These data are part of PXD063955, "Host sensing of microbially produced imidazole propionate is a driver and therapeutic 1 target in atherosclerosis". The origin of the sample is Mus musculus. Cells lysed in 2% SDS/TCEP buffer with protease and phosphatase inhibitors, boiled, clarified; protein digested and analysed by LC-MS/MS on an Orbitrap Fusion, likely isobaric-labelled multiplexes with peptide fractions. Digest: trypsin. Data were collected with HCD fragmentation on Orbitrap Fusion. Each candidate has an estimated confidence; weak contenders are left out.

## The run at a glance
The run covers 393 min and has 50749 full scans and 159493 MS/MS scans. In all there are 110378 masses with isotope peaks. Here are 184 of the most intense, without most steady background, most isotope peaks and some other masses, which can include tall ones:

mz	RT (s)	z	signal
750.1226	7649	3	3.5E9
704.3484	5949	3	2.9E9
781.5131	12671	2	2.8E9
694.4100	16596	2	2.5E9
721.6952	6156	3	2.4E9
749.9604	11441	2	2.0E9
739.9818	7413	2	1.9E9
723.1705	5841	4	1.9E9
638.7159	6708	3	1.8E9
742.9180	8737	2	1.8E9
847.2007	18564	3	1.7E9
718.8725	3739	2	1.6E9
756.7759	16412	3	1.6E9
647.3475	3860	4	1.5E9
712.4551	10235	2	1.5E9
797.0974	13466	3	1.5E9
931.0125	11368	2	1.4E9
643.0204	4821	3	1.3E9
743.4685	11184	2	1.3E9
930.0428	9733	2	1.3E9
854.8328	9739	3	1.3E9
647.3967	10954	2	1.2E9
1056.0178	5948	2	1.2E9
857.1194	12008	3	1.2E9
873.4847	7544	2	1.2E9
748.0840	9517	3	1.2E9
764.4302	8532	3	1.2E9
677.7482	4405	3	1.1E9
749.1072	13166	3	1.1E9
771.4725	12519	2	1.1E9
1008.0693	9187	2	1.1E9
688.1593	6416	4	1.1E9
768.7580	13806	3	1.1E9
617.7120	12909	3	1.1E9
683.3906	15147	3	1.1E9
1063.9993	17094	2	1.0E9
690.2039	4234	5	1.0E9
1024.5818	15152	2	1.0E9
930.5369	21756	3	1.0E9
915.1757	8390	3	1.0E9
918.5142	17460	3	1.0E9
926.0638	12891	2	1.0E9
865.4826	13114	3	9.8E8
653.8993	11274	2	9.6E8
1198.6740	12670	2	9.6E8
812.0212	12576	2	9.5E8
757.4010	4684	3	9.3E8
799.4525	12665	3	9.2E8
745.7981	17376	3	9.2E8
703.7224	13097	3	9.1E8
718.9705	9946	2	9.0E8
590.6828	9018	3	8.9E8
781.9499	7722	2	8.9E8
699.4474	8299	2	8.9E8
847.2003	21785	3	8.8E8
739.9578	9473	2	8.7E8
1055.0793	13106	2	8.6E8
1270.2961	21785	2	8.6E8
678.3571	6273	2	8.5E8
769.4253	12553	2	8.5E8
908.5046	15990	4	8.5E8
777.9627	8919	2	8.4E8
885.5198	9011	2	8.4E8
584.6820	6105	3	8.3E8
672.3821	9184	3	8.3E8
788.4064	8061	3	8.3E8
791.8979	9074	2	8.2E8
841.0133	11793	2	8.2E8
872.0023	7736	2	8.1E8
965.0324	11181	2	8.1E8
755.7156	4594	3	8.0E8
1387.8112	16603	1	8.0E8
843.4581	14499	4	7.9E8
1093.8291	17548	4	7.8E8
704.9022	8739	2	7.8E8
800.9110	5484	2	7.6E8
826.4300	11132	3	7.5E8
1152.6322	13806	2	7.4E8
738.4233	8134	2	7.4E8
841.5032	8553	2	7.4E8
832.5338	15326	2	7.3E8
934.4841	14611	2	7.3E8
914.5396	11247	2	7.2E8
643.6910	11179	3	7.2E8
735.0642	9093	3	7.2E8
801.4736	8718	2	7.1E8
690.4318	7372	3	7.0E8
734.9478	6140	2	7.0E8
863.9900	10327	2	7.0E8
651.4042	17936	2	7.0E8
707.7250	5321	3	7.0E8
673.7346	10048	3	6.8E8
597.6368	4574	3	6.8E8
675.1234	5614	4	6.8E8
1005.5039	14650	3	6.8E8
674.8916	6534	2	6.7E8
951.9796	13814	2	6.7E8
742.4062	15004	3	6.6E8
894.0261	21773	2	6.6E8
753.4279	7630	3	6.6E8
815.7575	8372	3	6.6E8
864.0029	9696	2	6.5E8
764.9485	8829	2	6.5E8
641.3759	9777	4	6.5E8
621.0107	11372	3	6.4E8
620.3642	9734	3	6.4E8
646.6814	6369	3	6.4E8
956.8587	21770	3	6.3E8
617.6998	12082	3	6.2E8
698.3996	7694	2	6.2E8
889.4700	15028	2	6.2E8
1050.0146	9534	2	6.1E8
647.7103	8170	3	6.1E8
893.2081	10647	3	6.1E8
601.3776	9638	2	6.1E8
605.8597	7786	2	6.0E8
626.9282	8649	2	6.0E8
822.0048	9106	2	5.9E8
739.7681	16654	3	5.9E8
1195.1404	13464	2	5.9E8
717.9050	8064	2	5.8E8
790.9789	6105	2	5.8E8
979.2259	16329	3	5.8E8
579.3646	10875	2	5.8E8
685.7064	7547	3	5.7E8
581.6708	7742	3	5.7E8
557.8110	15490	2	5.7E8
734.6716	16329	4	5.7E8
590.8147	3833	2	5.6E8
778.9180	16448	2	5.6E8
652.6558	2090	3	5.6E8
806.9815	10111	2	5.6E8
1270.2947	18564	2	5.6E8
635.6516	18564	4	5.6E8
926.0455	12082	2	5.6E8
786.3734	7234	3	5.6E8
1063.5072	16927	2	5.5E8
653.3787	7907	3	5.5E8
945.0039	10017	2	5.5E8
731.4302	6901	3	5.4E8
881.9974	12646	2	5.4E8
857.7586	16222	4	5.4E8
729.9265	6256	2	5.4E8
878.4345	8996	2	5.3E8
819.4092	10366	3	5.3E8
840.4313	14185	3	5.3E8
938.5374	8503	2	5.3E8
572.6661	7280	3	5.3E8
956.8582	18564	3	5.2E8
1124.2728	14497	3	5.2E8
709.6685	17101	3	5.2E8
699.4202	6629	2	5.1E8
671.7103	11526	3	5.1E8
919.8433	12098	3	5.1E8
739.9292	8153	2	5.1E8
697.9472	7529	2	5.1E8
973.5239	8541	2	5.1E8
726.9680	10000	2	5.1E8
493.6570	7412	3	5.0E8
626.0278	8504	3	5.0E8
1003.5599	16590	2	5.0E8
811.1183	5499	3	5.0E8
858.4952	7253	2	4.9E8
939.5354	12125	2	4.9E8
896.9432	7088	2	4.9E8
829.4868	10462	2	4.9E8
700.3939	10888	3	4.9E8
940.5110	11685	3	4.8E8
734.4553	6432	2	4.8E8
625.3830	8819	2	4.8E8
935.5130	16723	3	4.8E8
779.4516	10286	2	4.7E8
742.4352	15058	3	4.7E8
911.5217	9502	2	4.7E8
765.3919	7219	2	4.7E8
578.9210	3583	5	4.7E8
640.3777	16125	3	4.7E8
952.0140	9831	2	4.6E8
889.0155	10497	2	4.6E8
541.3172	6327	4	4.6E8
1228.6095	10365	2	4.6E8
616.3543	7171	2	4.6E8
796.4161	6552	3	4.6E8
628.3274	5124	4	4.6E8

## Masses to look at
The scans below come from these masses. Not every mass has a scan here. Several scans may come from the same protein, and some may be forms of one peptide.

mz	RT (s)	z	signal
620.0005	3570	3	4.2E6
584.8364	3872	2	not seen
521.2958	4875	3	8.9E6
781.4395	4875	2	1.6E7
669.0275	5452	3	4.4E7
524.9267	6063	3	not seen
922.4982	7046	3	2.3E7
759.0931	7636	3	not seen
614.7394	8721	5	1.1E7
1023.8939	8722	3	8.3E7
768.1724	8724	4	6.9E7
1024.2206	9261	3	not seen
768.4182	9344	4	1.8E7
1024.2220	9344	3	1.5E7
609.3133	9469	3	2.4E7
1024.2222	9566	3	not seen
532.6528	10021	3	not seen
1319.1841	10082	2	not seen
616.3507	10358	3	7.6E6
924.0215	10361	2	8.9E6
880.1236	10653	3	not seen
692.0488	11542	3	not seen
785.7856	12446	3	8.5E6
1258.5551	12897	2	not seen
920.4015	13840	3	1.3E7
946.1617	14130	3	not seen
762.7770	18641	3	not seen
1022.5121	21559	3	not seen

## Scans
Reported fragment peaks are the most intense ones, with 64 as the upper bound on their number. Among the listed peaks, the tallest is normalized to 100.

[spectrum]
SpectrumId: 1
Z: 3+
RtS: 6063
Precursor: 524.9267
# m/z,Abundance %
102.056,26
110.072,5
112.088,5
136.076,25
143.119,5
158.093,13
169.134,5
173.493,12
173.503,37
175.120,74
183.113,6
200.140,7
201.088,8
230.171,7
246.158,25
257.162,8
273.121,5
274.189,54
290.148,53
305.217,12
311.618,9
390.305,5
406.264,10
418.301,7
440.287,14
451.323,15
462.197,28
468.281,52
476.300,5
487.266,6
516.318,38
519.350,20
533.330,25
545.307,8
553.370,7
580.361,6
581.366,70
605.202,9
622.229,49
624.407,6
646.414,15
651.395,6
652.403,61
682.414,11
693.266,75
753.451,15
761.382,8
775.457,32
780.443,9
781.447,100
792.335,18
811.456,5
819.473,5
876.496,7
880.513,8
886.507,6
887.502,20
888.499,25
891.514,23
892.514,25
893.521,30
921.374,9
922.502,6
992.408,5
Candidate peptides:
1. (tmtpro)-YLAEVAC(cam)GDDR, probability 99%
Source protein: 14-3-3 protein theta (Ywhaq, P68254)
Peak labels: 781.447 is b(4), 693.266 is y(6), 175.120 is y(1), 581.366 is b(2), 652.403 is b(3), 290.148 is y(2), 468.281 is b(1), 622.229 is y(5), 462.197 is y(4), 102.056 is imm. E, 136.076 is imm. Y, 792.335 is y(7), 753.451 is a(4), 440.287 is a(1), 158.093 is y(1)-NH3, 305.217 is intact tag, 311.618 is y(5)²⁺, 921.374 is y(8), 605.202 is y(5)-NH3, 201.088 is int. AE, 880.513 is b(5), 553.370 is a(2), 624.407 is a(3), 112.088 is imm. R-NH3, 273.121 is y(2)-NH3, 992.408 is y(9)

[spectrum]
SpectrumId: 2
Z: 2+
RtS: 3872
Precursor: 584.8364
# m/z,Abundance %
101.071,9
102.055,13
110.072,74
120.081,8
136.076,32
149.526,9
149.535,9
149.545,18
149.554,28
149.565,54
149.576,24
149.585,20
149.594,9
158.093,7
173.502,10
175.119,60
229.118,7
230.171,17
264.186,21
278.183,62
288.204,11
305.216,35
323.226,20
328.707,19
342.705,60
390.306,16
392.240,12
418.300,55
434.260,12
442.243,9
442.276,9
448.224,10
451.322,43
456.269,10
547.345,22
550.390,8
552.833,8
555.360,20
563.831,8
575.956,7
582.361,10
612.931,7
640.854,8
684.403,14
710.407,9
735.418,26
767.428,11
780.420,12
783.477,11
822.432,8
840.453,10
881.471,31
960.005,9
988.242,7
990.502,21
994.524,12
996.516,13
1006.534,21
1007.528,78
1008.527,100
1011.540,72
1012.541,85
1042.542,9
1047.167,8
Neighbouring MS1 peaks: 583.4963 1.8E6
Candidate peptides:
1. (tmtpro)-ELYGNIR, probability 99%
Source protein: E3 ubiquitin-protein ligase UHRF1 (Uhrf1, Q8VDF2)
Peak labels: 175.119 is y(1), 305.216 is intact tag, 136.076 is imm. Y, 881.471 is b(5), 735.418 is y(6), 547.345 is b(2), 102.055 is imm. E, 434.260 is b(1), 288.204 is y(2), 767.428 is b(4), 442.243 is y(4)-NH3, 710.407 is b(3), 158.093 is y(1)-NH3

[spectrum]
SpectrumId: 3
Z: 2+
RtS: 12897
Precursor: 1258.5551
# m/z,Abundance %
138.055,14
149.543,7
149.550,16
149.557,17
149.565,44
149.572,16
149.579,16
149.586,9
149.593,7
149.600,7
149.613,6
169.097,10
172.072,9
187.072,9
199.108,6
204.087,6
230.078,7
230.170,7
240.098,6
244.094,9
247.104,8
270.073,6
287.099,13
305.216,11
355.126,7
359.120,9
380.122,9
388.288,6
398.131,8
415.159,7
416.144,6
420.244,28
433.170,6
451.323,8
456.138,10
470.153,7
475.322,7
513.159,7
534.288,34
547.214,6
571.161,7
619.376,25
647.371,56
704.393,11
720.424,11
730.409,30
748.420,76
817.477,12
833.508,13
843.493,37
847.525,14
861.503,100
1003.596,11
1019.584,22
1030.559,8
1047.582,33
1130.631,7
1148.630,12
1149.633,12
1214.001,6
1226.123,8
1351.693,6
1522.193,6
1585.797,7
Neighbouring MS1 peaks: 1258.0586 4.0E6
Candidate peptides:
1. (tmtpro)-DNLTLWTSDSAGEEC(cam)DAAEGA, probability 90%
Source protein: 14-3-3 protein theta (Ywhaq, P68254)
Peak labels: 861.503 is b(5), 748.420 is b(4), 647.371 is b(3), 843.493 is b(5)-H2O, 534.288 is b(2), 1047.582 is b(6), 730.409 is b(4)-H2O, 420.244 is b(1), 619.376 is a(3), 1019.584 is a(6), 833.508 is a(5), 1149.633 is b(7) isotope, 1148.630 is b(7), 305.216 is intact tag, 720.424 is a(4), 187.072 is int. GE, 1030.559 is b(6)-NH3, 1130.631 is b(7)-H2O

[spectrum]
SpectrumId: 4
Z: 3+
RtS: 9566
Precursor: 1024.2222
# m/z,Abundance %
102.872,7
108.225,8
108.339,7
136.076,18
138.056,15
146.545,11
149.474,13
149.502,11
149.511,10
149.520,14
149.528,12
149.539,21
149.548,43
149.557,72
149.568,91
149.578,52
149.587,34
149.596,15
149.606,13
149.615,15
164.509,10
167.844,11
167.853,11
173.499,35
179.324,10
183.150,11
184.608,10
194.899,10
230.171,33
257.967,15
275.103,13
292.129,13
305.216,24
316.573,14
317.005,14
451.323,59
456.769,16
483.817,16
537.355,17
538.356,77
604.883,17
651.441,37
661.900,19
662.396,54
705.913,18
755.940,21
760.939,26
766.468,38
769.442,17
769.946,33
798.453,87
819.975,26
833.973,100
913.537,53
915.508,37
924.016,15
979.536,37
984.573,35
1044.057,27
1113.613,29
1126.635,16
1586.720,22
Candidate peptides:
1. (tmtpro)-K(tmtpro)QTIEN(deam)SQGAYQEAFDISK(tmtpro), probability 98%
Source protein: 14-3-3 protein theta (Ywhaq, P68254)
Peak labels: 833.973 is b(10)²⁺, 798.453 is b(9)²⁺, 538.356 is y(2), 451.323 is y(1), 662.396 is b(6)²⁺, 913.537 is y(5), 766.468 is y(4), 651.441 is y(3), 979.536 is b(12)²⁺, 915.508 is b(11)²⁺, 984.573 is y(6), 769.946 is b(8)²⁺, 1113.613 is y(7), 1044.057 is b(13)²⁺, 760.939 is b(8)-H2O²⁺, 305.216 is intact tag, 705.913 is b(7)²⁺, 136.076 is imm. Y, 604.883 is b(5)²⁺, 483.817 is b(3)²⁺, 292.129 is int. YQ

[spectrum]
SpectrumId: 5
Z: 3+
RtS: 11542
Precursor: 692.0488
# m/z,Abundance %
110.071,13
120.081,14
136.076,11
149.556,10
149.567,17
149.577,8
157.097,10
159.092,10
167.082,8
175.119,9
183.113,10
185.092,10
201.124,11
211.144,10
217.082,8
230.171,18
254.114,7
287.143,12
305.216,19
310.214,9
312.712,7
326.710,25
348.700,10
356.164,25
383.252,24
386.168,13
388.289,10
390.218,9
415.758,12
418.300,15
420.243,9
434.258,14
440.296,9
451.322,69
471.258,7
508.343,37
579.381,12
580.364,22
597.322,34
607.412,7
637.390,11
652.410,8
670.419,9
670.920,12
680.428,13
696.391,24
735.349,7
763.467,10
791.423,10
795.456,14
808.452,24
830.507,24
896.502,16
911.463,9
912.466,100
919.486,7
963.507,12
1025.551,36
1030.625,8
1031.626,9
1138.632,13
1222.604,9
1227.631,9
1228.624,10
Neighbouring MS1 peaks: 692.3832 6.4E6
Candidate peptides:
1. (tmtpro)-EYVTDLLQGNEGK(tmtpro), probability 99%
Source protein: Activating signal cointegrator 1 (Trip4, Q9QXN3)
Peak labels: 912.466 is b(5), 451.322 is y(1), 508.343 is y(2), 1025.551 is b(6), 597.322 is b(2), 696.391 is b(3), 808.452 is y(5), 305.216 is intact tag, 434.258 is b(1), 1138.632 is b(7), 136.076 is imm. Y, 637.390 is y(3), 791.423 is y(5)-NH3, 919.486 is y(6)-NH3

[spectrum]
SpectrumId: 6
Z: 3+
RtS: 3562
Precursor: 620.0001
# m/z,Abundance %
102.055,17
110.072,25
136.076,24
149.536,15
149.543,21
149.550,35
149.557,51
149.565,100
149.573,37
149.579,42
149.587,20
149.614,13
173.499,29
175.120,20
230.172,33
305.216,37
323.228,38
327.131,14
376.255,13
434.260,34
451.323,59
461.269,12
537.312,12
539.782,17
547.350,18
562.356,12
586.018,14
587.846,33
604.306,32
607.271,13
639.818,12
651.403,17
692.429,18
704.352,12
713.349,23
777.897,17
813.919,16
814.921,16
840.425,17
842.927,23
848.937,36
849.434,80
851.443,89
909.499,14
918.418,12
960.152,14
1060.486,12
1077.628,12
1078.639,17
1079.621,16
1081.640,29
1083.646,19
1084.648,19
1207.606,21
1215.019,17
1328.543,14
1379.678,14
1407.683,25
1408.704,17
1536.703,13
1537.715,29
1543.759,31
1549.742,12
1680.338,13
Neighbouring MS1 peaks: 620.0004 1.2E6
Candidate peptides:
1. (tmtpro)-VREMEEEAEK(tmtpro), probability 90%
Source protein: Polyadenylate-binding protein 2 (Pabpn1, Q8CCS6)
Peak labels: 451.323 is y(1), 305.216 is intact tag, 604.306 is b(7)²⁺, 1407.683 is b(9), 1207.606 is b(7), 102.055 is imm. E, 651.403 is y(3), 539.782 is b(6)²⁺, 909.499 is y(5), 562.356 is y(2)-H2O, 639.818 is b(8)²⁺, 704.352 is b(9)²⁺

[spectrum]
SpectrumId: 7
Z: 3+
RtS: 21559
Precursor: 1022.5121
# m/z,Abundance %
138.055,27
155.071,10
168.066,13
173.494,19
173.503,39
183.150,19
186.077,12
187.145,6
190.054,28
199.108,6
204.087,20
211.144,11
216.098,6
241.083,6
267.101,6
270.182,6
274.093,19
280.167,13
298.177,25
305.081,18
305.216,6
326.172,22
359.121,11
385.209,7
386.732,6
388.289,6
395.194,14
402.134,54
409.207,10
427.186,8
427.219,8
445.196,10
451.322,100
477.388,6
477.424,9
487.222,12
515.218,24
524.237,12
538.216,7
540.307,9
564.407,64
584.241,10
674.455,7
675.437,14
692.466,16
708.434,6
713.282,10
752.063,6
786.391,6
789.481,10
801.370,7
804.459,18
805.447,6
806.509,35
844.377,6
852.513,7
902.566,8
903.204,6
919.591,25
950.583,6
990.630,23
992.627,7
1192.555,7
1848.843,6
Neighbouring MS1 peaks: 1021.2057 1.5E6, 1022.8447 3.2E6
Candidate peptides:
1. (ac)-M(ox)DPLSELQDDLTLDDTSQALNQLK(tmtpro), probability 90%
Source protein: Rho GTPase-activating protein 1 (Arhgap1, Q5FWK3)
Peak labels: 451.322 is y(1), 564.407 is y(2), 402.134 is b(3), 806.509 is y(4), 190.054 is b(1), 919.591 is y(5), 298.177 is int. PLS, 515.218 is b(4), 990.630 is y(6), 326.172 is int. DPL, 183.150 is int. PL-CO, 305.081 is b(2), 692.466 is y(3), 675.437 is y(3)-NH3, 280.167 is int. PLS-H2O, 487.222 is a(4), 211.144 is int. PL, 359.121 is int. QDD, 713.282 is b(6)-H2O, 789.481 is y(4)-NH3, 584.241 is b(5)-H2O, 445.196 is int. DDLT, 540.307 is int. PLSEL, 902.566 is y(5)-NH3, 427.219 is int. PLSE, 674.455 is y(3)-H2O, 305.216 is intact tag, 241.083 is b(2)-CH4SO, 844.377 is b(7), 216.098 is int. SQ

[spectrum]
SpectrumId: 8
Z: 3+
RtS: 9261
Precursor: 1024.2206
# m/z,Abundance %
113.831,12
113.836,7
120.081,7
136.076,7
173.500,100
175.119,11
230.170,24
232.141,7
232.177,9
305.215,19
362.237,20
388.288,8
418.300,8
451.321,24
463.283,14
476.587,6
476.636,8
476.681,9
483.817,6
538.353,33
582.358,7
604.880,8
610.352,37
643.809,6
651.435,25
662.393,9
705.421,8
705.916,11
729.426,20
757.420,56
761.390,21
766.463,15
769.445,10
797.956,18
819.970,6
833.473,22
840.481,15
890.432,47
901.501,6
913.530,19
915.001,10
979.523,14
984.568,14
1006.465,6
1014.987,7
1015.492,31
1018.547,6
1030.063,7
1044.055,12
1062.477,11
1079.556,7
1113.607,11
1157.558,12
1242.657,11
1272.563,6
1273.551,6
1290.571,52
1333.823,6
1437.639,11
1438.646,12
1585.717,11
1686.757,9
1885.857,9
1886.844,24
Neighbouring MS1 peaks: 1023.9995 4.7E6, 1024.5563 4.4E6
Same precursor as scan 4, but 5 min earlier. A modification may sit on another residue here, which would move the fragments between the two sites. Recurring here: scan 4's b(13)²⁺, y(1), y(2), y(3), y(4), y(5), y(6) and y(7).
Candidate peptides:
1. (tmtpro)-K(tmtpro)QTIENSQGAYQ(deam)EAFDISK(tmtpro), probability 99%
Source protein: 14-3-3 protein theta (Ywhaq, P68254)
Peak labels: 538.353 is y(2), 651.435 is y(3), 451.321 is y(1), 833.473 is b(10)²⁺, 913.530 is y(5), 305.215 is intact tag, 797.956 is b(9)²⁺, 766.463 is y(4), 984.568 is y(6), 979.523 is b(12)²⁺, 1044.055 is b(13)²⁺, 1242.657 is y(8), 1113.607 is y(7), 915.001 is b(11)²⁺, 769.445 is b(8)²⁺, 604.880 is b(5)²⁺, 705.421 is b(7)²⁺, 1079.556 is b(14)²⁺, 120.081 is imm. F, 136.076 is imm. Y, 1018.547 is parent-NH3³⁺, 483.817 is b(3)²⁺

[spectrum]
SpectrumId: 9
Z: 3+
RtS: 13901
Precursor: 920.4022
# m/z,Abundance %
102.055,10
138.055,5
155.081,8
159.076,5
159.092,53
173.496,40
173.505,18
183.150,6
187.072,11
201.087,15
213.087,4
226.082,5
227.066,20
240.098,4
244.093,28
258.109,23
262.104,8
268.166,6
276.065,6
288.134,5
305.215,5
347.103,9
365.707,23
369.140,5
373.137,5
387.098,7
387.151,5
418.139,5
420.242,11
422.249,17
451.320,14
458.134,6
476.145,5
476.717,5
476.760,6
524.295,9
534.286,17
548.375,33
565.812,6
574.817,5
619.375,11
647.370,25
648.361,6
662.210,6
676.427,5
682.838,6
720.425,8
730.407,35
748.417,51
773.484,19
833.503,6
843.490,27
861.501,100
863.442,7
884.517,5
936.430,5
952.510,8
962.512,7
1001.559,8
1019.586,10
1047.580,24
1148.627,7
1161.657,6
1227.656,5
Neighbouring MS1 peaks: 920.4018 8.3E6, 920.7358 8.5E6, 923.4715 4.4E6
Against scan 3, the neutral mass is about 243.09 Da heavier. Recurring here: that scan's b(1), b(2), b(3), b(4), b(5), b(6) and b(7).
Candidate peptides:
1. (tmtpro)-DNLTLWTSDSAGEEC(cam)DAAEGAEN, probability 90%
Source protein: 14-3-3 protein theta (Ywhaq, P68254)
Peak labels: 861.501 is b(5), 159.092 is imm. W, 748.417 is b(4), 730.407 is b(4)-H2O, 244.093 is y(2)-H2O, 843.490 is b(5)-H2O, 647.370 is b(3), 1047.580 is b(6), 258.109 is int. AGE, 534.286 is b(2), 201.087 is int. AE, 187.072 is int. GE, 420.242 is b(1), 619.375 is a(3), 102.055 is imm. E, 1019.586 is a(6), 347.103 is int. C(cam)DA, 262.104 is y(2), 720.425 is a(4), 1148.627 is b(7), 276.065 is int. C(cam)D, 833.503 is a(5), 159.076 is int. SA, 288.134 is int. WT, 387.151 is int. AGEE, 373.137 is y(4)-NH3, 418.139 is int. C(cam)DAA, 476.145 is int. GEEC(cam), 305.215 is intact tag, 240.098 is int. AGE-H2O

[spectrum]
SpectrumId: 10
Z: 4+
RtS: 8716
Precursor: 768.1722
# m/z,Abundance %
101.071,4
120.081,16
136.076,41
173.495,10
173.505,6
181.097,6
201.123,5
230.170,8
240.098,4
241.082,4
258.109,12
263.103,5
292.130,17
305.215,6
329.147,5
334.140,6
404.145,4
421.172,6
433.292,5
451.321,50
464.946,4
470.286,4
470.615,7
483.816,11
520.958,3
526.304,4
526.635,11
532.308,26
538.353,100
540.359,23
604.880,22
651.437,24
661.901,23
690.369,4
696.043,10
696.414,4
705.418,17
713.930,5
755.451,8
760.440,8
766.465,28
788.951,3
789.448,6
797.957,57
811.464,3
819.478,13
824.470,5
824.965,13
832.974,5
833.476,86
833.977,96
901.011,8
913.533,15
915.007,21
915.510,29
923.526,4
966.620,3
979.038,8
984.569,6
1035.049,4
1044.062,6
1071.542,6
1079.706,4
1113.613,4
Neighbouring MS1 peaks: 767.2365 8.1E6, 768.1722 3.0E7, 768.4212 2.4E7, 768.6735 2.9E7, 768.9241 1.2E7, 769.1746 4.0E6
Compared with scan 8, the neutral mass is about 0.98 Da lighter. Shared peaks include scan 8's b(11)²⁺, y(1), y(2), y(3), y(4), y(5), y(6) and y(7). Shifted by that mass, divided by the ion's charge: that scan's b(12)²⁺ to 979.038.
Candidate peptides:
1. (tmtpro)-K(tmtpro)QTIENSQGAYQEAFDISK(tmtpro), probability 99%
Source protein: 14-3-3 protein theta (Ywhaq, P68254)
Peak labels: 538.353 is y(2), 833.977 is b(10)²⁺ isotope, 833.476 is b(10)²⁺, 797.957 is b(9)²⁺, 451.321 is y(1), 136.076 is imm. Y, 915.510 is b(11)²⁺ isotope, 766.465 is y(4), 651.437 is y(3), 540.359 is b(4)²⁺, 661.901 is b(6)²⁺, 604.880 is b(5)²⁺, 915.007 is b(11)²⁺, 705.418 is b(7)²⁺, 292.130 is int. YQ, 120.081 is imm. F, 913.533 is y(5), 824.965 is b(10)-NH3²⁺, 258.109 is int. QE, 483.816 is b(3)²⁺, 979.038 is b(12)²⁺, 760.440 is b(8)-H2O²⁺, 984.569 is y(6), 789.448 is b(9)-NH3²⁺, 421.172 is int. YQE, 305.215 is intact tag, 334.140 is int. AFD, 824.470 is b(10)-H2O²⁺, 433.292 is b(2)²⁺, 201.123 is int. IS, 329.147 is int. QEA, 263.103 is int. FD, 240.098 is int. QE-H2O, 101.071 is imm. Q, 1079.706 is b(4), 696.414 is b(7)-H2O²⁺, 1113.613 is y(7), 1035.049 is b(13)-NH3²⁺, 966.620 is b(3), 788.951 is b(9)-H2O²⁺

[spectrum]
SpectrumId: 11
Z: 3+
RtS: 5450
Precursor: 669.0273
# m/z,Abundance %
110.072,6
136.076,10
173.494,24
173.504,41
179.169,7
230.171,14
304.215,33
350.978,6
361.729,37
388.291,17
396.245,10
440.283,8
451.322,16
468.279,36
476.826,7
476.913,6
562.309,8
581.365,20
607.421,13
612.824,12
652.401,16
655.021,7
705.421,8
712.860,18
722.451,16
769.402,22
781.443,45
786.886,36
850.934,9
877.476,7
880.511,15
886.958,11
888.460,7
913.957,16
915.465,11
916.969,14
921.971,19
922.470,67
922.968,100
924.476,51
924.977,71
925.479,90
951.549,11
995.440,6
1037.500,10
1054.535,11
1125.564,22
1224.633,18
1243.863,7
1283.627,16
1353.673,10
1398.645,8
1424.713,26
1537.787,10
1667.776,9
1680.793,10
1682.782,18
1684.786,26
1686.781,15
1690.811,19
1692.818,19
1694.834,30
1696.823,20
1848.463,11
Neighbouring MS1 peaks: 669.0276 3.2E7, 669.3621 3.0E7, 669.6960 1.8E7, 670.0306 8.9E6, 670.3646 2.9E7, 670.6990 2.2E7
Relative to scan 1, the neutral mass is about 432.30 Da heavier. The peaks in common include scan 1's b(1), b(2), b(3), b(4) and b(5). Moved by the same mass: scan 1's y(1) to 607.421 (y(2) here), y(2) to 722.451 (y(3) here), y(5) to 1054.535 (y(6) here), y(6) to 1125.564 (y(7) here), y(7) to 1224.633 (y(8) here).
Candidate peptides:
1. (tmtpro)-YLAEVAC(cam)GDDRK(tmtpro), probability 99%
Source protein: 14-3-3 protein theta (Ywhaq, P68254)
Peak labels: 781.443 is b(4), 361.729 is y(3)²⁺, 468.279 is b(1), 304.215 is y(2)²⁺, 1424.713 is y(10), 1125.564 is y(7), 769.402 is y(11)²⁺, 581.365 is b(2), 1224.633 is y(8), 712.860 is y(10)²⁺, 652.401 is b(3), 722.451 is y(3), 1283.627 is b(9), 451.322 is y(1), 880.511 is b(5), 607.421 is y(2), 612.824 is y(8)²⁺, 951.549 is b(6), 1054.535 is y(6), 136.076 is imm. Y, 1353.673 is y(9), 1537.787 is y(11), 1037.500 is y(6)-NH3, 705.421 is y(3)-NH3, 1398.645 is b(10), 440.283 is a(1), 877.476 is y(5)-NH3

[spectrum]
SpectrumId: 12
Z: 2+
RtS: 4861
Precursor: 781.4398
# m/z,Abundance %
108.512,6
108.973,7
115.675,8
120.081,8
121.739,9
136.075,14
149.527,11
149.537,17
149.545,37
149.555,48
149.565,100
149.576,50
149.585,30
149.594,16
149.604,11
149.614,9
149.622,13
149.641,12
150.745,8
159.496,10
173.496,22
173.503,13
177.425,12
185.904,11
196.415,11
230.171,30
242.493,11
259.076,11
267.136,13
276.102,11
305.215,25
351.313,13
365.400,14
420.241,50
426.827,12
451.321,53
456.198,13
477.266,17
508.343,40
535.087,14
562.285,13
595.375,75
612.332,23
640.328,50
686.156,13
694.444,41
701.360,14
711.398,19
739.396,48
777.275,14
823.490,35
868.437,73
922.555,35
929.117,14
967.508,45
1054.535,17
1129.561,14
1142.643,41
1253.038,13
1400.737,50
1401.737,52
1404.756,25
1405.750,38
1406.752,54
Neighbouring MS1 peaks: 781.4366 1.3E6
Candidate peptides:
1. (tmtpro)-DGYVEVSGK(tmtpro), probability 99%
Source protein: Heat shock protein beta-8 (Hspb8, Q9JK92)
Peak labels: 595.375 is y(3), 868.437 is b(5), 451.321 is y(1), 640.328 is b(3), 420.241 is b(1), 739.396 is b(4), 967.508 is b(6), 694.444 is y(4), 1142.643 is y(8), 508.343 is y(2), 922.555 is y(6), 823.490 is y(5), 305.215 is intact tag, 612.332 is a(3), 711.398 is a(4), 477.266 is b(2), 1054.535 is b(7), 136.075 is imm. Y

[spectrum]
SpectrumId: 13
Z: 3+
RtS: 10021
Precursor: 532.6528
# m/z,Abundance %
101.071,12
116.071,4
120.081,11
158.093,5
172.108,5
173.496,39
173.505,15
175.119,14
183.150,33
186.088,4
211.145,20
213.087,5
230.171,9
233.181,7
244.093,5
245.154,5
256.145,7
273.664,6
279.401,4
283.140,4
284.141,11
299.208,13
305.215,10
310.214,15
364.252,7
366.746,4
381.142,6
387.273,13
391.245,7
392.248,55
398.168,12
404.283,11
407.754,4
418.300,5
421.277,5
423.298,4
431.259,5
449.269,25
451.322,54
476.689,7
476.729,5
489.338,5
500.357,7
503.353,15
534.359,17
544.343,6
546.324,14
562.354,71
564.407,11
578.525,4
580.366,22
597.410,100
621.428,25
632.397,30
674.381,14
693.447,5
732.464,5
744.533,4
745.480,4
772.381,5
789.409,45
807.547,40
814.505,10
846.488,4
Candidate peptides:
1. (tmtpro)-SPGQDPIPIVLR, probability 99%
Source protein: Rho GTPase-activating protein 1 (Arhgap1, Q5FWK3)
Peak labels: 597.410 is y(5), 392.248 is b(1), 789.409 is b(5), 807.547 is y(7), 310.214 is int. PIV, 674.381 is b(4), 175.119 is y(1), 546.324 is b(3), 387.273 is y(3), 299.208 is y(5)²⁺, 101.071 is imm. Q, 398.168 is int. PGQD, 305.215 is intact tag, 364.252 is a(1), 500.357 is y(4), 772.381 is b(5)-NH3, 158.093 is y(1)-NH3, 283.140 is int. PGQ, 423.298 is int. IPIV

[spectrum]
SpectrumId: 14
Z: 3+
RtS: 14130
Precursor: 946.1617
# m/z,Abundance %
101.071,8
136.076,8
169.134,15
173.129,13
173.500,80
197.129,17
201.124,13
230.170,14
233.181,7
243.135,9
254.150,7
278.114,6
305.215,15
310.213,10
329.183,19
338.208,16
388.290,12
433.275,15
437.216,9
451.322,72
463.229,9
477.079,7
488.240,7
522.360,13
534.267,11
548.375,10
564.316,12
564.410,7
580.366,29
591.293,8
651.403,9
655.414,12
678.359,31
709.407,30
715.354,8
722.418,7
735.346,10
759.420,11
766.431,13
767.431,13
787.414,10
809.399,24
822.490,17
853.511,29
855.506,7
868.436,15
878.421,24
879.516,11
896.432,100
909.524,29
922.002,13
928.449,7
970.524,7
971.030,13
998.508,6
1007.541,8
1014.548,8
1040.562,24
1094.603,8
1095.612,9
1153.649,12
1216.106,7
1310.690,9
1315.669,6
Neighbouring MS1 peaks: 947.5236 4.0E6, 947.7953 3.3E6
Candidate peptides:
1. (tmtpro)-QMNMSPPPGNAGPVIMSLEEK(tmtpro) via the M+1 peak, probability 99%
Source protein: Polyadenylate-binding protein 2 (Pabpn1, Q8CCS6)
Peak labels: 896.432 is b(5), 451.322 is y(1), 678.359 is b(3), 709.407 is y(3), 580.366 is y(2), 909.524 is y(5), 878.421 is b(5)-H2O, 809.399 is b(4), 1040.562 is y(6), 197.129 is int. PV, 822.490 is y(4), 169.134 is int. PV-CO, 433.275 is b(1), 868.436 is a(5), 305.215 is intact tag, 173.129 is int. SL-CO, 201.124 is int. SL, 971.030 is y(16)²⁺ isotope, 922.002 is y(15)²⁺, 1153.649 is y(7), 564.316 is b(2), 534.267 is int. PPPGNA, 310.213 is int. PVI, 243.135 is int. LE, 463.229 is int. PPPGN, 437.216 is int. PPGNA, 101.071 is imm. Q, 254.150 is int. GPV, 970.524 is y(16)²⁺

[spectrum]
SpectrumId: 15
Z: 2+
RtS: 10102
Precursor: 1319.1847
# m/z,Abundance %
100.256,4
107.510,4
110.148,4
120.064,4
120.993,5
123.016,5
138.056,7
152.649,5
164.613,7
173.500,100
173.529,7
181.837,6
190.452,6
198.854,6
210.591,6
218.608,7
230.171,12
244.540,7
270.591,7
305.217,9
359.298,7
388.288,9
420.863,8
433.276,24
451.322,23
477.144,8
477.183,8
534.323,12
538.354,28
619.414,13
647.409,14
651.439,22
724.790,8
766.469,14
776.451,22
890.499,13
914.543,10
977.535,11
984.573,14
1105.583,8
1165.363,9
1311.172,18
Relative to scan 10, the neutral mass is about 432.30 Da lighter. Recurring here: scan 10's y(1), y(2), y(3), y(4) and y(6). Shifted by that mass: scan 10's b(3) to 534.323 (b(2) here), b(4) to 647.409 (b(3) here).
Candidate peptides:
1. (tmtpro)-QTIENSQGAYQEAFDISK(tmtpro), probability 99%
Source protein: 14-3-3 protein theta (Ywhaq, P68254)
Peak labels: 538.354 is y(2), 433.276 is b(1), 451.322 is y(1), 776.451 is b(4), 651.439 is y(3), 984.573 is y(6), 766.469 is y(4), 647.409 is b(3), 619.414 is a(3), 890.499 is b(5), 534.323 is b(2), 977.535 is b(6), 305.217 is intact tag, 1105.583 is b(7)

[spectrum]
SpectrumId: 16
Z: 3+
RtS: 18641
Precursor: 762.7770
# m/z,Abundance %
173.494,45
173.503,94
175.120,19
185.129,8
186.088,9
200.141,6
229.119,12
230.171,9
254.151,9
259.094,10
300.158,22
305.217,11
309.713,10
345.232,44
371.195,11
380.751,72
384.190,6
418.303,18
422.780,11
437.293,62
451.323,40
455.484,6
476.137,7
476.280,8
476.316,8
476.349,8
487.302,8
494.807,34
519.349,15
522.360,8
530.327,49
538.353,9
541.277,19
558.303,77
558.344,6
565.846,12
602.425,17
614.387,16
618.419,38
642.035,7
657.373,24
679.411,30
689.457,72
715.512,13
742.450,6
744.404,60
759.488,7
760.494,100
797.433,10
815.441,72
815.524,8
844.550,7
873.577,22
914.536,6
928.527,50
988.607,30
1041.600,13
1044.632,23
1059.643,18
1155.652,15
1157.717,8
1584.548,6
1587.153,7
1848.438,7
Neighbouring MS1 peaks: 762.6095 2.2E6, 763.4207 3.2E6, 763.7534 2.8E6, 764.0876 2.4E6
Candidate peptides:
1. (tmtpro)-ITVAALDAANLLASVPASQR via the M+1 peak, probability 90%
Source protein: Chondroitin sulfate proteoglycan 4 (Cspg4, Q8VHY0)
Peak labels: 760.494 is b(5), 558.303 is y(5), 815.441 is y(8), 689.457 is b(4), 744.404 is y(7), 928.527 is y(9), 618.419 is b(3), 988.607 is b(7), 657.373 is y(6), 873.577 is b(6), 300.158 is int. ALD, 175.120 is y(1), 541.277 is y(5)-NH3, 418.303 is b(1), 1059.643 is b(8), 1155.652 is y(11), 519.349 is b(2), 229.119 is int. LD, 305.217 is intact tag, 371.195 is int. AALD, 797.433 is y(8)-H2O, 186.088 is int. AN, 185.129 is int. AL, 384.190 is int. PASQ

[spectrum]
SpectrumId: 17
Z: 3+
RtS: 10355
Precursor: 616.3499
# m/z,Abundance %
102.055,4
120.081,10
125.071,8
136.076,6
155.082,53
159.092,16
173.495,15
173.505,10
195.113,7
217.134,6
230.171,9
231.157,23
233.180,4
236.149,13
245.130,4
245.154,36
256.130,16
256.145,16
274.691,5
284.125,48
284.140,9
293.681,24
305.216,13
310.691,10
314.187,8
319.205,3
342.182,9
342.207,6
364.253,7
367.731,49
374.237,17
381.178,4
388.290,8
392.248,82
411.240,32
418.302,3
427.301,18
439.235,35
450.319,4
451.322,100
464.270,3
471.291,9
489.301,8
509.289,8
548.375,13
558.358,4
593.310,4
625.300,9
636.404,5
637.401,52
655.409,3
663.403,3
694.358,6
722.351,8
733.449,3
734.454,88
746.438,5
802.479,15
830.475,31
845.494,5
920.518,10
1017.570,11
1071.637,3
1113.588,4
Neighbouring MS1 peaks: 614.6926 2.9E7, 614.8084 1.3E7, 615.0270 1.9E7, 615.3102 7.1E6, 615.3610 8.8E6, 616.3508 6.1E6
Candidate peptides:
1. (tmtpro)-SPPPFPGEPWK(tmtpro), probability 99%
Source protein: Heat shock protein beta-8 (Hspb8, Q9JK92)
Peak labels: 451.322 is y(1), 734.454 is y(3), 392.248 is b(1), 155.082 is int. PG, 637.401 is y(2), 367.731 is y(3)²⁺, 284.125 is int. PGE, 439.235 is int. PPPF, 830.475 is b(5), 159.092 is imm. W, 256.145 is int. PW-CO, 802.479 is a(5), 305.216 is intact tag, 1017.570 is y(6), 120.081 is imm. F, 920.518 is y(5), 310.691 is y(2)-NH3²⁺, 342.182 is int. PPF, 471.291 is b(2)-H2O, 284.140 is int. PW, 625.300 is int. PPFPGE, 489.301 is b(2), 509.289 is y(6)²⁺, 195.113 is int. PP, 364.253 is a(1), 217.134 is int. PF-CO, 845.494 is y(4)-H2O, 593.310 is int. PPPFPG, 381.178 is int. PGEP, 102.055 is imm. E, 245.130 is int. PF, 558.358 is a(3), 1113.588 is b(8), 319.205 is y(2)²⁺

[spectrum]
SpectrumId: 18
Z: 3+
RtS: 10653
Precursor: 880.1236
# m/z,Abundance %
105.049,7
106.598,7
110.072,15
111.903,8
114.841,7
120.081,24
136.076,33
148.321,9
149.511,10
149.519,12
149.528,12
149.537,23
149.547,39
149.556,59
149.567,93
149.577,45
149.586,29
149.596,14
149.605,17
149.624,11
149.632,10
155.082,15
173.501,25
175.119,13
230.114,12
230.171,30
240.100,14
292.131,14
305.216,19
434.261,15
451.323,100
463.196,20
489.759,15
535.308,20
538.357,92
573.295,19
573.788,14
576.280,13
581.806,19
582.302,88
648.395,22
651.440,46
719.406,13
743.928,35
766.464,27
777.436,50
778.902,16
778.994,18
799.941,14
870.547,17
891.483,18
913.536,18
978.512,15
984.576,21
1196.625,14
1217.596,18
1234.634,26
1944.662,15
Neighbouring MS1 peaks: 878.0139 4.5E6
Against scan 15, the neutral mass is about 0.99 Da heavier. Shared peaks include that scan's y(1), y(2), y(3), y(4) and y(6). Moved by the same mass: scan 15's b(1) to 434.261, b(2) to 535.308, b(3) to 648.395, b(4) to 777.436, b(5) to 891.483.
Candidate peptides:
1. (tmtpro)-Q(deam)TIENSQGAYQEAFDISK(tmtpro), probability 99%
Source protein: 14-3-3 protein theta (Ywhaq, P68254)
Peak labels: 451.323 is y(1), 538.357 is y(2), 777.436 is b(4), 651.440 is y(3), 136.076 is imm. Y, 766.464 is y(4), 1234.634 is b(9), 120.081 is imm. F, 648.395 is b(3), 984.576 is y(6), 535.308 is b(2), 305.216 is intact tag, 1217.596 is b(9)-NH3, 913.536 is y(5), 891.483 is b(5), 434.261 is b(1), 978.512 is b(6), 292.131 is int. GAY

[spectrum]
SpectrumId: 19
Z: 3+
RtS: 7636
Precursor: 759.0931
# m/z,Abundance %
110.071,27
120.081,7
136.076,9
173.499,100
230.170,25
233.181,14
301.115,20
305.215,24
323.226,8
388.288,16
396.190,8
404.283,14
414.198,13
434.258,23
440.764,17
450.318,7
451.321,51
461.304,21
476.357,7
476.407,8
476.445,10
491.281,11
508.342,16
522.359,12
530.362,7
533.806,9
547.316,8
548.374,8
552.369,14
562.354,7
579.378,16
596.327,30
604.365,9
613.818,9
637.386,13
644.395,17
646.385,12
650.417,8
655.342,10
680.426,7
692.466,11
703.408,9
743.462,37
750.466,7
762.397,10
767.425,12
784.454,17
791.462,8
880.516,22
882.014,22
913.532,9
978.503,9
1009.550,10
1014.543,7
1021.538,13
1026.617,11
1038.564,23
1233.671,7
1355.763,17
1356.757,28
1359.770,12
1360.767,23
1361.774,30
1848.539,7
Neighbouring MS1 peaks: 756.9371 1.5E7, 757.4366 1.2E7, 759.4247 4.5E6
Candidate peptides:
1. (tmtpro)-EPLVHWC(cam)TQQLQK(tmtpro), probability 90%
Source protein: Activating signal cointegrator 1 (Trip4, Q9QXN3)
Peak labels: 451.321 is y(1), 743.462 is b(4), 596.327 is y(7)-H2O²⁺, 110.071 is imm. H, 305.215 is intact tag, 434.258 is b(1), 880.516 is b(5), 440.764 is b(5)²⁺, 644.395 is b(3), 579.378 is y(2), 692.466 is y(3), 655.342 is b(8)-H2O²⁺, 613.818 is b(7)²⁺, 533.806 is b(6)²⁺, 562.354 is y(2)-NH3
Probable co-eluting peptide: (tmtpro)-ADLYLEGK(tmtpro) (2+), giving 491.281 is b(2), 508.342 is y(2), 604.365 is b(3), 637.386 is y(3), 750.466 is y(4), 767.425 is b(4), 913.532 is y(5), 1009.550 is b(6), 1026.617 is y(6)

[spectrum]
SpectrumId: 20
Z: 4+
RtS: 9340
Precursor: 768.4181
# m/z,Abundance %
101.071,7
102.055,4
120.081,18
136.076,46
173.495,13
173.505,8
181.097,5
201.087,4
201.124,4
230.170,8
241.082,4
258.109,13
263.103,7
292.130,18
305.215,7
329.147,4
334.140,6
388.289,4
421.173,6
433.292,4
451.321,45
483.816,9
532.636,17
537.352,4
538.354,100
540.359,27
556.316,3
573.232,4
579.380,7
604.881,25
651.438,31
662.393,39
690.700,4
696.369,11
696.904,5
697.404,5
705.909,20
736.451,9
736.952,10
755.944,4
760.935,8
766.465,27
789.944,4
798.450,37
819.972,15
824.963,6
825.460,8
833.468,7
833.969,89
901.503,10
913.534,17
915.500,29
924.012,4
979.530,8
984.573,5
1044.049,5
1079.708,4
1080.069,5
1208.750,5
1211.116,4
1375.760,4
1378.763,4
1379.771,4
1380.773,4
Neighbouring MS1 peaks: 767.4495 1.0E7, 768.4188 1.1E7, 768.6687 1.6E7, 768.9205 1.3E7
Same neutral mass as scan 4, in a different charge state, but 4 min earlier. Shared peaks include scan 4's b(12)²⁺, b(13)²⁺, y(1), y(2), y(3), y(4), y(5) and y(6).
Candidate peptides:
1. (tmtpro)-K(tmtpro)QTIEN(deam)SQGAYQEAFDISK(tmtpro), probability 99%
Source protein: 14-3-3 protein theta (Ywhaq, P68254)
Peak labels: 538.354 is y(2), 833.969 is b(10)²⁺, 136.076 is imm. Y, 451.321 is y(1), 662.393 is b(6)²⁺, 798.450 is b(9)²⁺, 651.438 is y(3), 915.500 is b(11)²⁺, 540.359 is b(4)²⁺, 766.465 is y(4), 604.881 is b(5)²⁺, 705.909 is b(7)²⁺, 292.130 is int. YQ, 120.081 is imm. F, 913.534 is y(5), 258.109 is int. QE, 483.816 is b(3)²⁺, 979.530 is b(12)²⁺, 825.460 is b(10)-NH3²⁺, 760.935 is b(8)-H2O²⁺, 263.103 is int. FD, 305.215 is intact tag, 101.071 is imm. Q, 421.173 is int. YQE, 334.140 is int. AFD, 824.963 is b(10)-H2O²⁺, 697.404 is b(7)-H2O²⁺ isotope, 984.573 is y(6), 696.904 is b(7)-H2O²⁺, 1044.049 is b(13)²⁺, 1208.750 is b(5), 329.147 is int. QEA, 789.944 is b(9)-NH3²⁺, 433.292 is b(2)²⁺, 201.124 is int. IS, 1079.708 is b(4), 102.055 is imm. E, 201.087 is int. EA

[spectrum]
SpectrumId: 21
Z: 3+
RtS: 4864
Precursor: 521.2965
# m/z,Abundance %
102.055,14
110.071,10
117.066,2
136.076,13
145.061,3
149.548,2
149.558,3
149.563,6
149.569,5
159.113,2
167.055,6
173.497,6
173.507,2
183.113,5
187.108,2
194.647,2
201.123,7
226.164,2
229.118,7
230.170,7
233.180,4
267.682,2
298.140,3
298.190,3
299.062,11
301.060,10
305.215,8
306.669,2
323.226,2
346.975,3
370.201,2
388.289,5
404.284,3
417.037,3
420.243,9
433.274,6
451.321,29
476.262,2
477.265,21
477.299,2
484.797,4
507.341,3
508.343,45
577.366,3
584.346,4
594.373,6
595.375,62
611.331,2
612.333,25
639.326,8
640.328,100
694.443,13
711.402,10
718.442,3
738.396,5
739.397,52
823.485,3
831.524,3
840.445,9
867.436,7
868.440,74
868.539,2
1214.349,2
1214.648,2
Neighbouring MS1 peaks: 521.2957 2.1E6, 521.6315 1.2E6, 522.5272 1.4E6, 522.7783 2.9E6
The same neutral mass as scan 12, at another charge and at about the same time. Shared peaks include scan 12's b(3), b(4), b(5), y(1), y(2), y(3), y(4) and y(5).
Candidate peptides:
1. (tmtpro)-DGYVEVSGK(tmtpro), probability 99%
Source protein: Heat shock protein beta-8 (Hspb8, Q9JK92)
Peak labels: 640.328 is b(3), 868.440 is b(5), 595.375 is y(3), 739.397 is b(4), 508.343 is y(2), 451.321 is y(1), 612.333 is a(3), 477.265 is b(2), 102.055 is imm. E, 694.443 is y(4), 136.076 is imm. Y, 711.402 is a(4), 420.243 is b(1), 840.445 is a(5), 305.215 is intact tag, 201.123 is int. VE-CO, 229.118 is int. VE, 823.485 is y(5), 577.366 is y(3)-H2O, 145.061 is int. SG, 298.190 is y(3)²⁺, 187.108 is int. VS, 159.113 is int. VS-CO, 226.164 is y(1)²⁺, 117.066 is int. SG-CO

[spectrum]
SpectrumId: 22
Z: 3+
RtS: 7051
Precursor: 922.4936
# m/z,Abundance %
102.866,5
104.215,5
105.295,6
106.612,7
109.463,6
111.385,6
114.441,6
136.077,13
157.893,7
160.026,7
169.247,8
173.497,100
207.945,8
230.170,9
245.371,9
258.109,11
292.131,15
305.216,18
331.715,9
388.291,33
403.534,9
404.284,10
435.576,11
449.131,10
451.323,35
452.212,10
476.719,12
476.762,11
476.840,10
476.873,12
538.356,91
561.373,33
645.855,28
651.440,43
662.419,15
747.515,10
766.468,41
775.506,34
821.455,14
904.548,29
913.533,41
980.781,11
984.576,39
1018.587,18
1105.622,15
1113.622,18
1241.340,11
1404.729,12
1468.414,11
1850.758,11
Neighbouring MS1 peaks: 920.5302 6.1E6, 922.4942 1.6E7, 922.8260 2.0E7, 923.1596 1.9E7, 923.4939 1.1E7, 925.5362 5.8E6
Against scan 10, this peptide measures about 304.20 Da lighter. Recurring here: that scan's y(1), y(2), y(3), y(4), y(5), y(6) and y(7). Moved by the same mass, divided by the ion's charge: that scan's b(3) to 662.419, b(3)²⁺ to 331.715, b(4) to 775.506, b(9)²⁺ to 645.855.
Candidate peptides:
1. K(tmtpro)QTIENSQGAYQEAFDISK(tmtpro), probability 98%
Source protein: 14-3-3 protein theta (Ywhaq, P68254)
Peak labels: 538.356 is y(2), 651.440 is y(3), 766.468 is y(4), 913.533 is y(5), 984.576 is y(6), 451.323 is y(1), 775.506 is b(4), 561.373 is b(2), 904.548 is b(5), 645.855 is b(9)²⁺, 1113.622 is y(7), 1018.587 is b(6), 305.216 is intact tag, 1105.622 is b(7), 292.131 is int. YQ, 662.419 is b(3), 136.077 is imm. Y, 1404.729 is y(9), 258.109 is int. QE, 331.715 is b(3)²⁺

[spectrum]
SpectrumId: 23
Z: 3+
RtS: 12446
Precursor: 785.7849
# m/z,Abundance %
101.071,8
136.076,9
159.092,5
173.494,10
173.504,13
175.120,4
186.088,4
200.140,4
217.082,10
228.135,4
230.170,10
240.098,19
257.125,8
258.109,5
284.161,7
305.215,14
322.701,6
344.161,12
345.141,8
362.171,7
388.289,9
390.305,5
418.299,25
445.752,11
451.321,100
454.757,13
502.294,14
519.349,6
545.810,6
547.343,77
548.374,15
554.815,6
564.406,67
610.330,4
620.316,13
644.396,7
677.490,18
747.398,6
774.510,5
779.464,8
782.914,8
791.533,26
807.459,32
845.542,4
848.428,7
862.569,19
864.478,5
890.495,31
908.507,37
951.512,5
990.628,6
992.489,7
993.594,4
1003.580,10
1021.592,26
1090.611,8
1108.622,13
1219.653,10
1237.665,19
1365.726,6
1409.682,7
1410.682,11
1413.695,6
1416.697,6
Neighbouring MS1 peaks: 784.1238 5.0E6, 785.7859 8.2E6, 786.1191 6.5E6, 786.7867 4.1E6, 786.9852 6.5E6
Candidate peptides:
1. (tmtpro)-LEPYTLSEQQANLIK(tmtpro), probability 99%
Source protein: E3 ubiquitin-protein ligase UHRF1 (Uhrf1, Q8VDF2)
Peak labels: 451.321 is y(1), 547.343 is b(2), 564.406 is y(2), 908.507 is b(5), 807.459 is b(4), 890.495 is b(5)-H2O, 791.533 is y(4), 1021.592 is b(6), 418.299 is b(1), 1237.665 is b(8), 862.569 is y(5), 240.098 is int. EQ-H2O, 677.490 is y(3), 305.215 is intact tag, 1108.622 is b(7), 344.161 is int. PYT-H2O, 217.082 is int. SE, 1219.653 is b(8)-H2O, 1003.580 is b(6)-H2O, 136.076 is imm. Y, 779.464 is a(4), 345.141 is int. SEQ, 257.125 is int. QQ, 101.071 is imm. Q, 1090.611 is b(7)-H2O, 644.396 is b(3), 362.171 is int. PYT, 519.349 is a(2), 1365.726 is b(9), 990.628 is y(6), 390.305 is a(1), 774.510 is y(4)-NH3, 258.109 is int. EQ, 228.135 is int. NL, 845.542 is y(5)-NH3, 200.140 is int. NL-CO, 186.088 is int. AN, 993.594 is a(6)

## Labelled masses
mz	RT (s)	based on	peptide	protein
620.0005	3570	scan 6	(tmtpro)-VREMEEEAEK(tmtpro)	Pabpn1
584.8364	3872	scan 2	(tmtpro)-ELYGNIR	Uhrf1
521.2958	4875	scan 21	(tmtpro)-DGYVEVSGK(tmtpro)	Hspb8
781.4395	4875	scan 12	(tmtpro)-DGYVEVSGK(tmtpro)	Hspb8
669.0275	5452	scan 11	(tmtpro)-YLAEVAC(cam)GDDRK(tmtpro)	Ywhaq
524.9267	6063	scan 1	(tmtpro)-YLAEVAC(cam)GDDR	Ywhaq
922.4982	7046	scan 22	K(tmtpro)QTIENSQGAYQEAFDISK(tmtpro)	Ywhaq
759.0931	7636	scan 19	(tmtpro)-EPLVHWC(cam)TQQLQK(tmtpro)	Trip4
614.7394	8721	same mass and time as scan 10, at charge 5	(tmtpro)-K(tmtpro)QTIENSQGAYQEAFDISK(tmtpro)	Ywhaq
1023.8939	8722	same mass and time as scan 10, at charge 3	(tmtpro)-K(tmtpro)QTIENSQGAYQEAFDISK(tmtpro)	Ywhaq
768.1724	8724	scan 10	(tmtpro)-K(tmtpro)QTIENSQGAYQEAFDISK(tmtpro)	Ywhaq
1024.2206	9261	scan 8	(tmtpro)-K(tmtpro)QTIENSQGAYQ(deam)EAFDISK(tmtpro)	Ywhaq
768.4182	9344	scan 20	(tmtpro)-K(tmtpro)QTIEN(deam)SQGAYQEAFDISK(tmtpro)	Ywhaq
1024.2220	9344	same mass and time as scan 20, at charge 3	(tmtpro)-K(tmtpro)QTIEN(deam)SQGAYQEAFDISK(tmtpro)	Ywhaq
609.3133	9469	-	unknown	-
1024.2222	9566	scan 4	(tmtpro)-K(tmtpro)QTIEN(deam)SQGAYQEAFDISK(tmtpro)	Ywhaq
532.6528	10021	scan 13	(tmtpro)-SPGQDPIPIVLR	Arhgap1
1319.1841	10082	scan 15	(tmtpro)-QTIENSQGAYQEAFDISK(tmtpro)	Ywhaq
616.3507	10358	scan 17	(tmtpro)-SPPPFPGEPWK(tmtpro)	Hspb8
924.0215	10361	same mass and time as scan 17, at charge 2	(tmtpro)-SPPPFPGEPWK(tmtpro)	Hspb8
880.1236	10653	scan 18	(tmtpro)-Q(deam)TIENSQGAYQEAFDISK(tmtpro)	Ywhaq
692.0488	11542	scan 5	(tmtpro)-EYVTDLLQGNEGK(tmtpro)	Trip4
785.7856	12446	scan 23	(tmtpro)-LEPYTLSEQQANLIK(tmtpro)	Uhrf1
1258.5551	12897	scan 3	(tmtpro)-DNLTLWTSDSAGEEC(cam)DAAEGA	Ywhaq
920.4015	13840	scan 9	(tmtpro)-DNLTLWTSDSAGEEC(cam)DAAEGAEN	Ywhaq
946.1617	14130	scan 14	(tmtpro)-QMNMSPPPGNAGPVIMSLEEK(tmtpro) via the M+1 peak	Pabpn1
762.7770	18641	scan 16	(tmtpro)-ITVAALDAANLLASVPASQR via the M+1 peak	Cspg4
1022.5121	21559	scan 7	(ac)-M(ox)DPLSELQDDLTLDDTSQALNQLK(tmtpro)	Arhgap1

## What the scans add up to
- Scans 1, 3, 4, 8, 9, 10, 11, 15, 18, 20 and 22: 6 peptides of 14-3-3 protein theta (Ywhaq, P68254). These scans cover residues 128-157 and 223-245 of its 245 residues.
- Scans 2 and 23: 2 peptides of E3 ubiquitin-protein ligase UHRF1 (Uhrf1, Q8VDF2). These scans cover residues 250-256 and 665-679 of its 782 residues.
- Scans 5 and 19: 2 peptides of Activating signal cointegrator 1 (Trip4, Q9QXN3). These scans cover residues 10-22 and 47-59 of its 581 residues.
- Scans 6 and 14: 2 peptides of Polyadenylate-binding protein 2 (Pabpn1, Q8CCS6). These scans cover residues 122-131 and 142-162 of its 302 residues.
- Scans 7 and 13: 2 peptides of Rho GTPase-activating protein 1 (Arhgap1, Q5FWK3). These scans cover residues 1-24 and 253-264 of its 439 residues.
- Scans 12, 17 and 21: 2 peptides of Heat shock protein beta-8 (Hspb8, Q9JK92). These scans cover residues 87-97 and 116-124 of its 196 residues.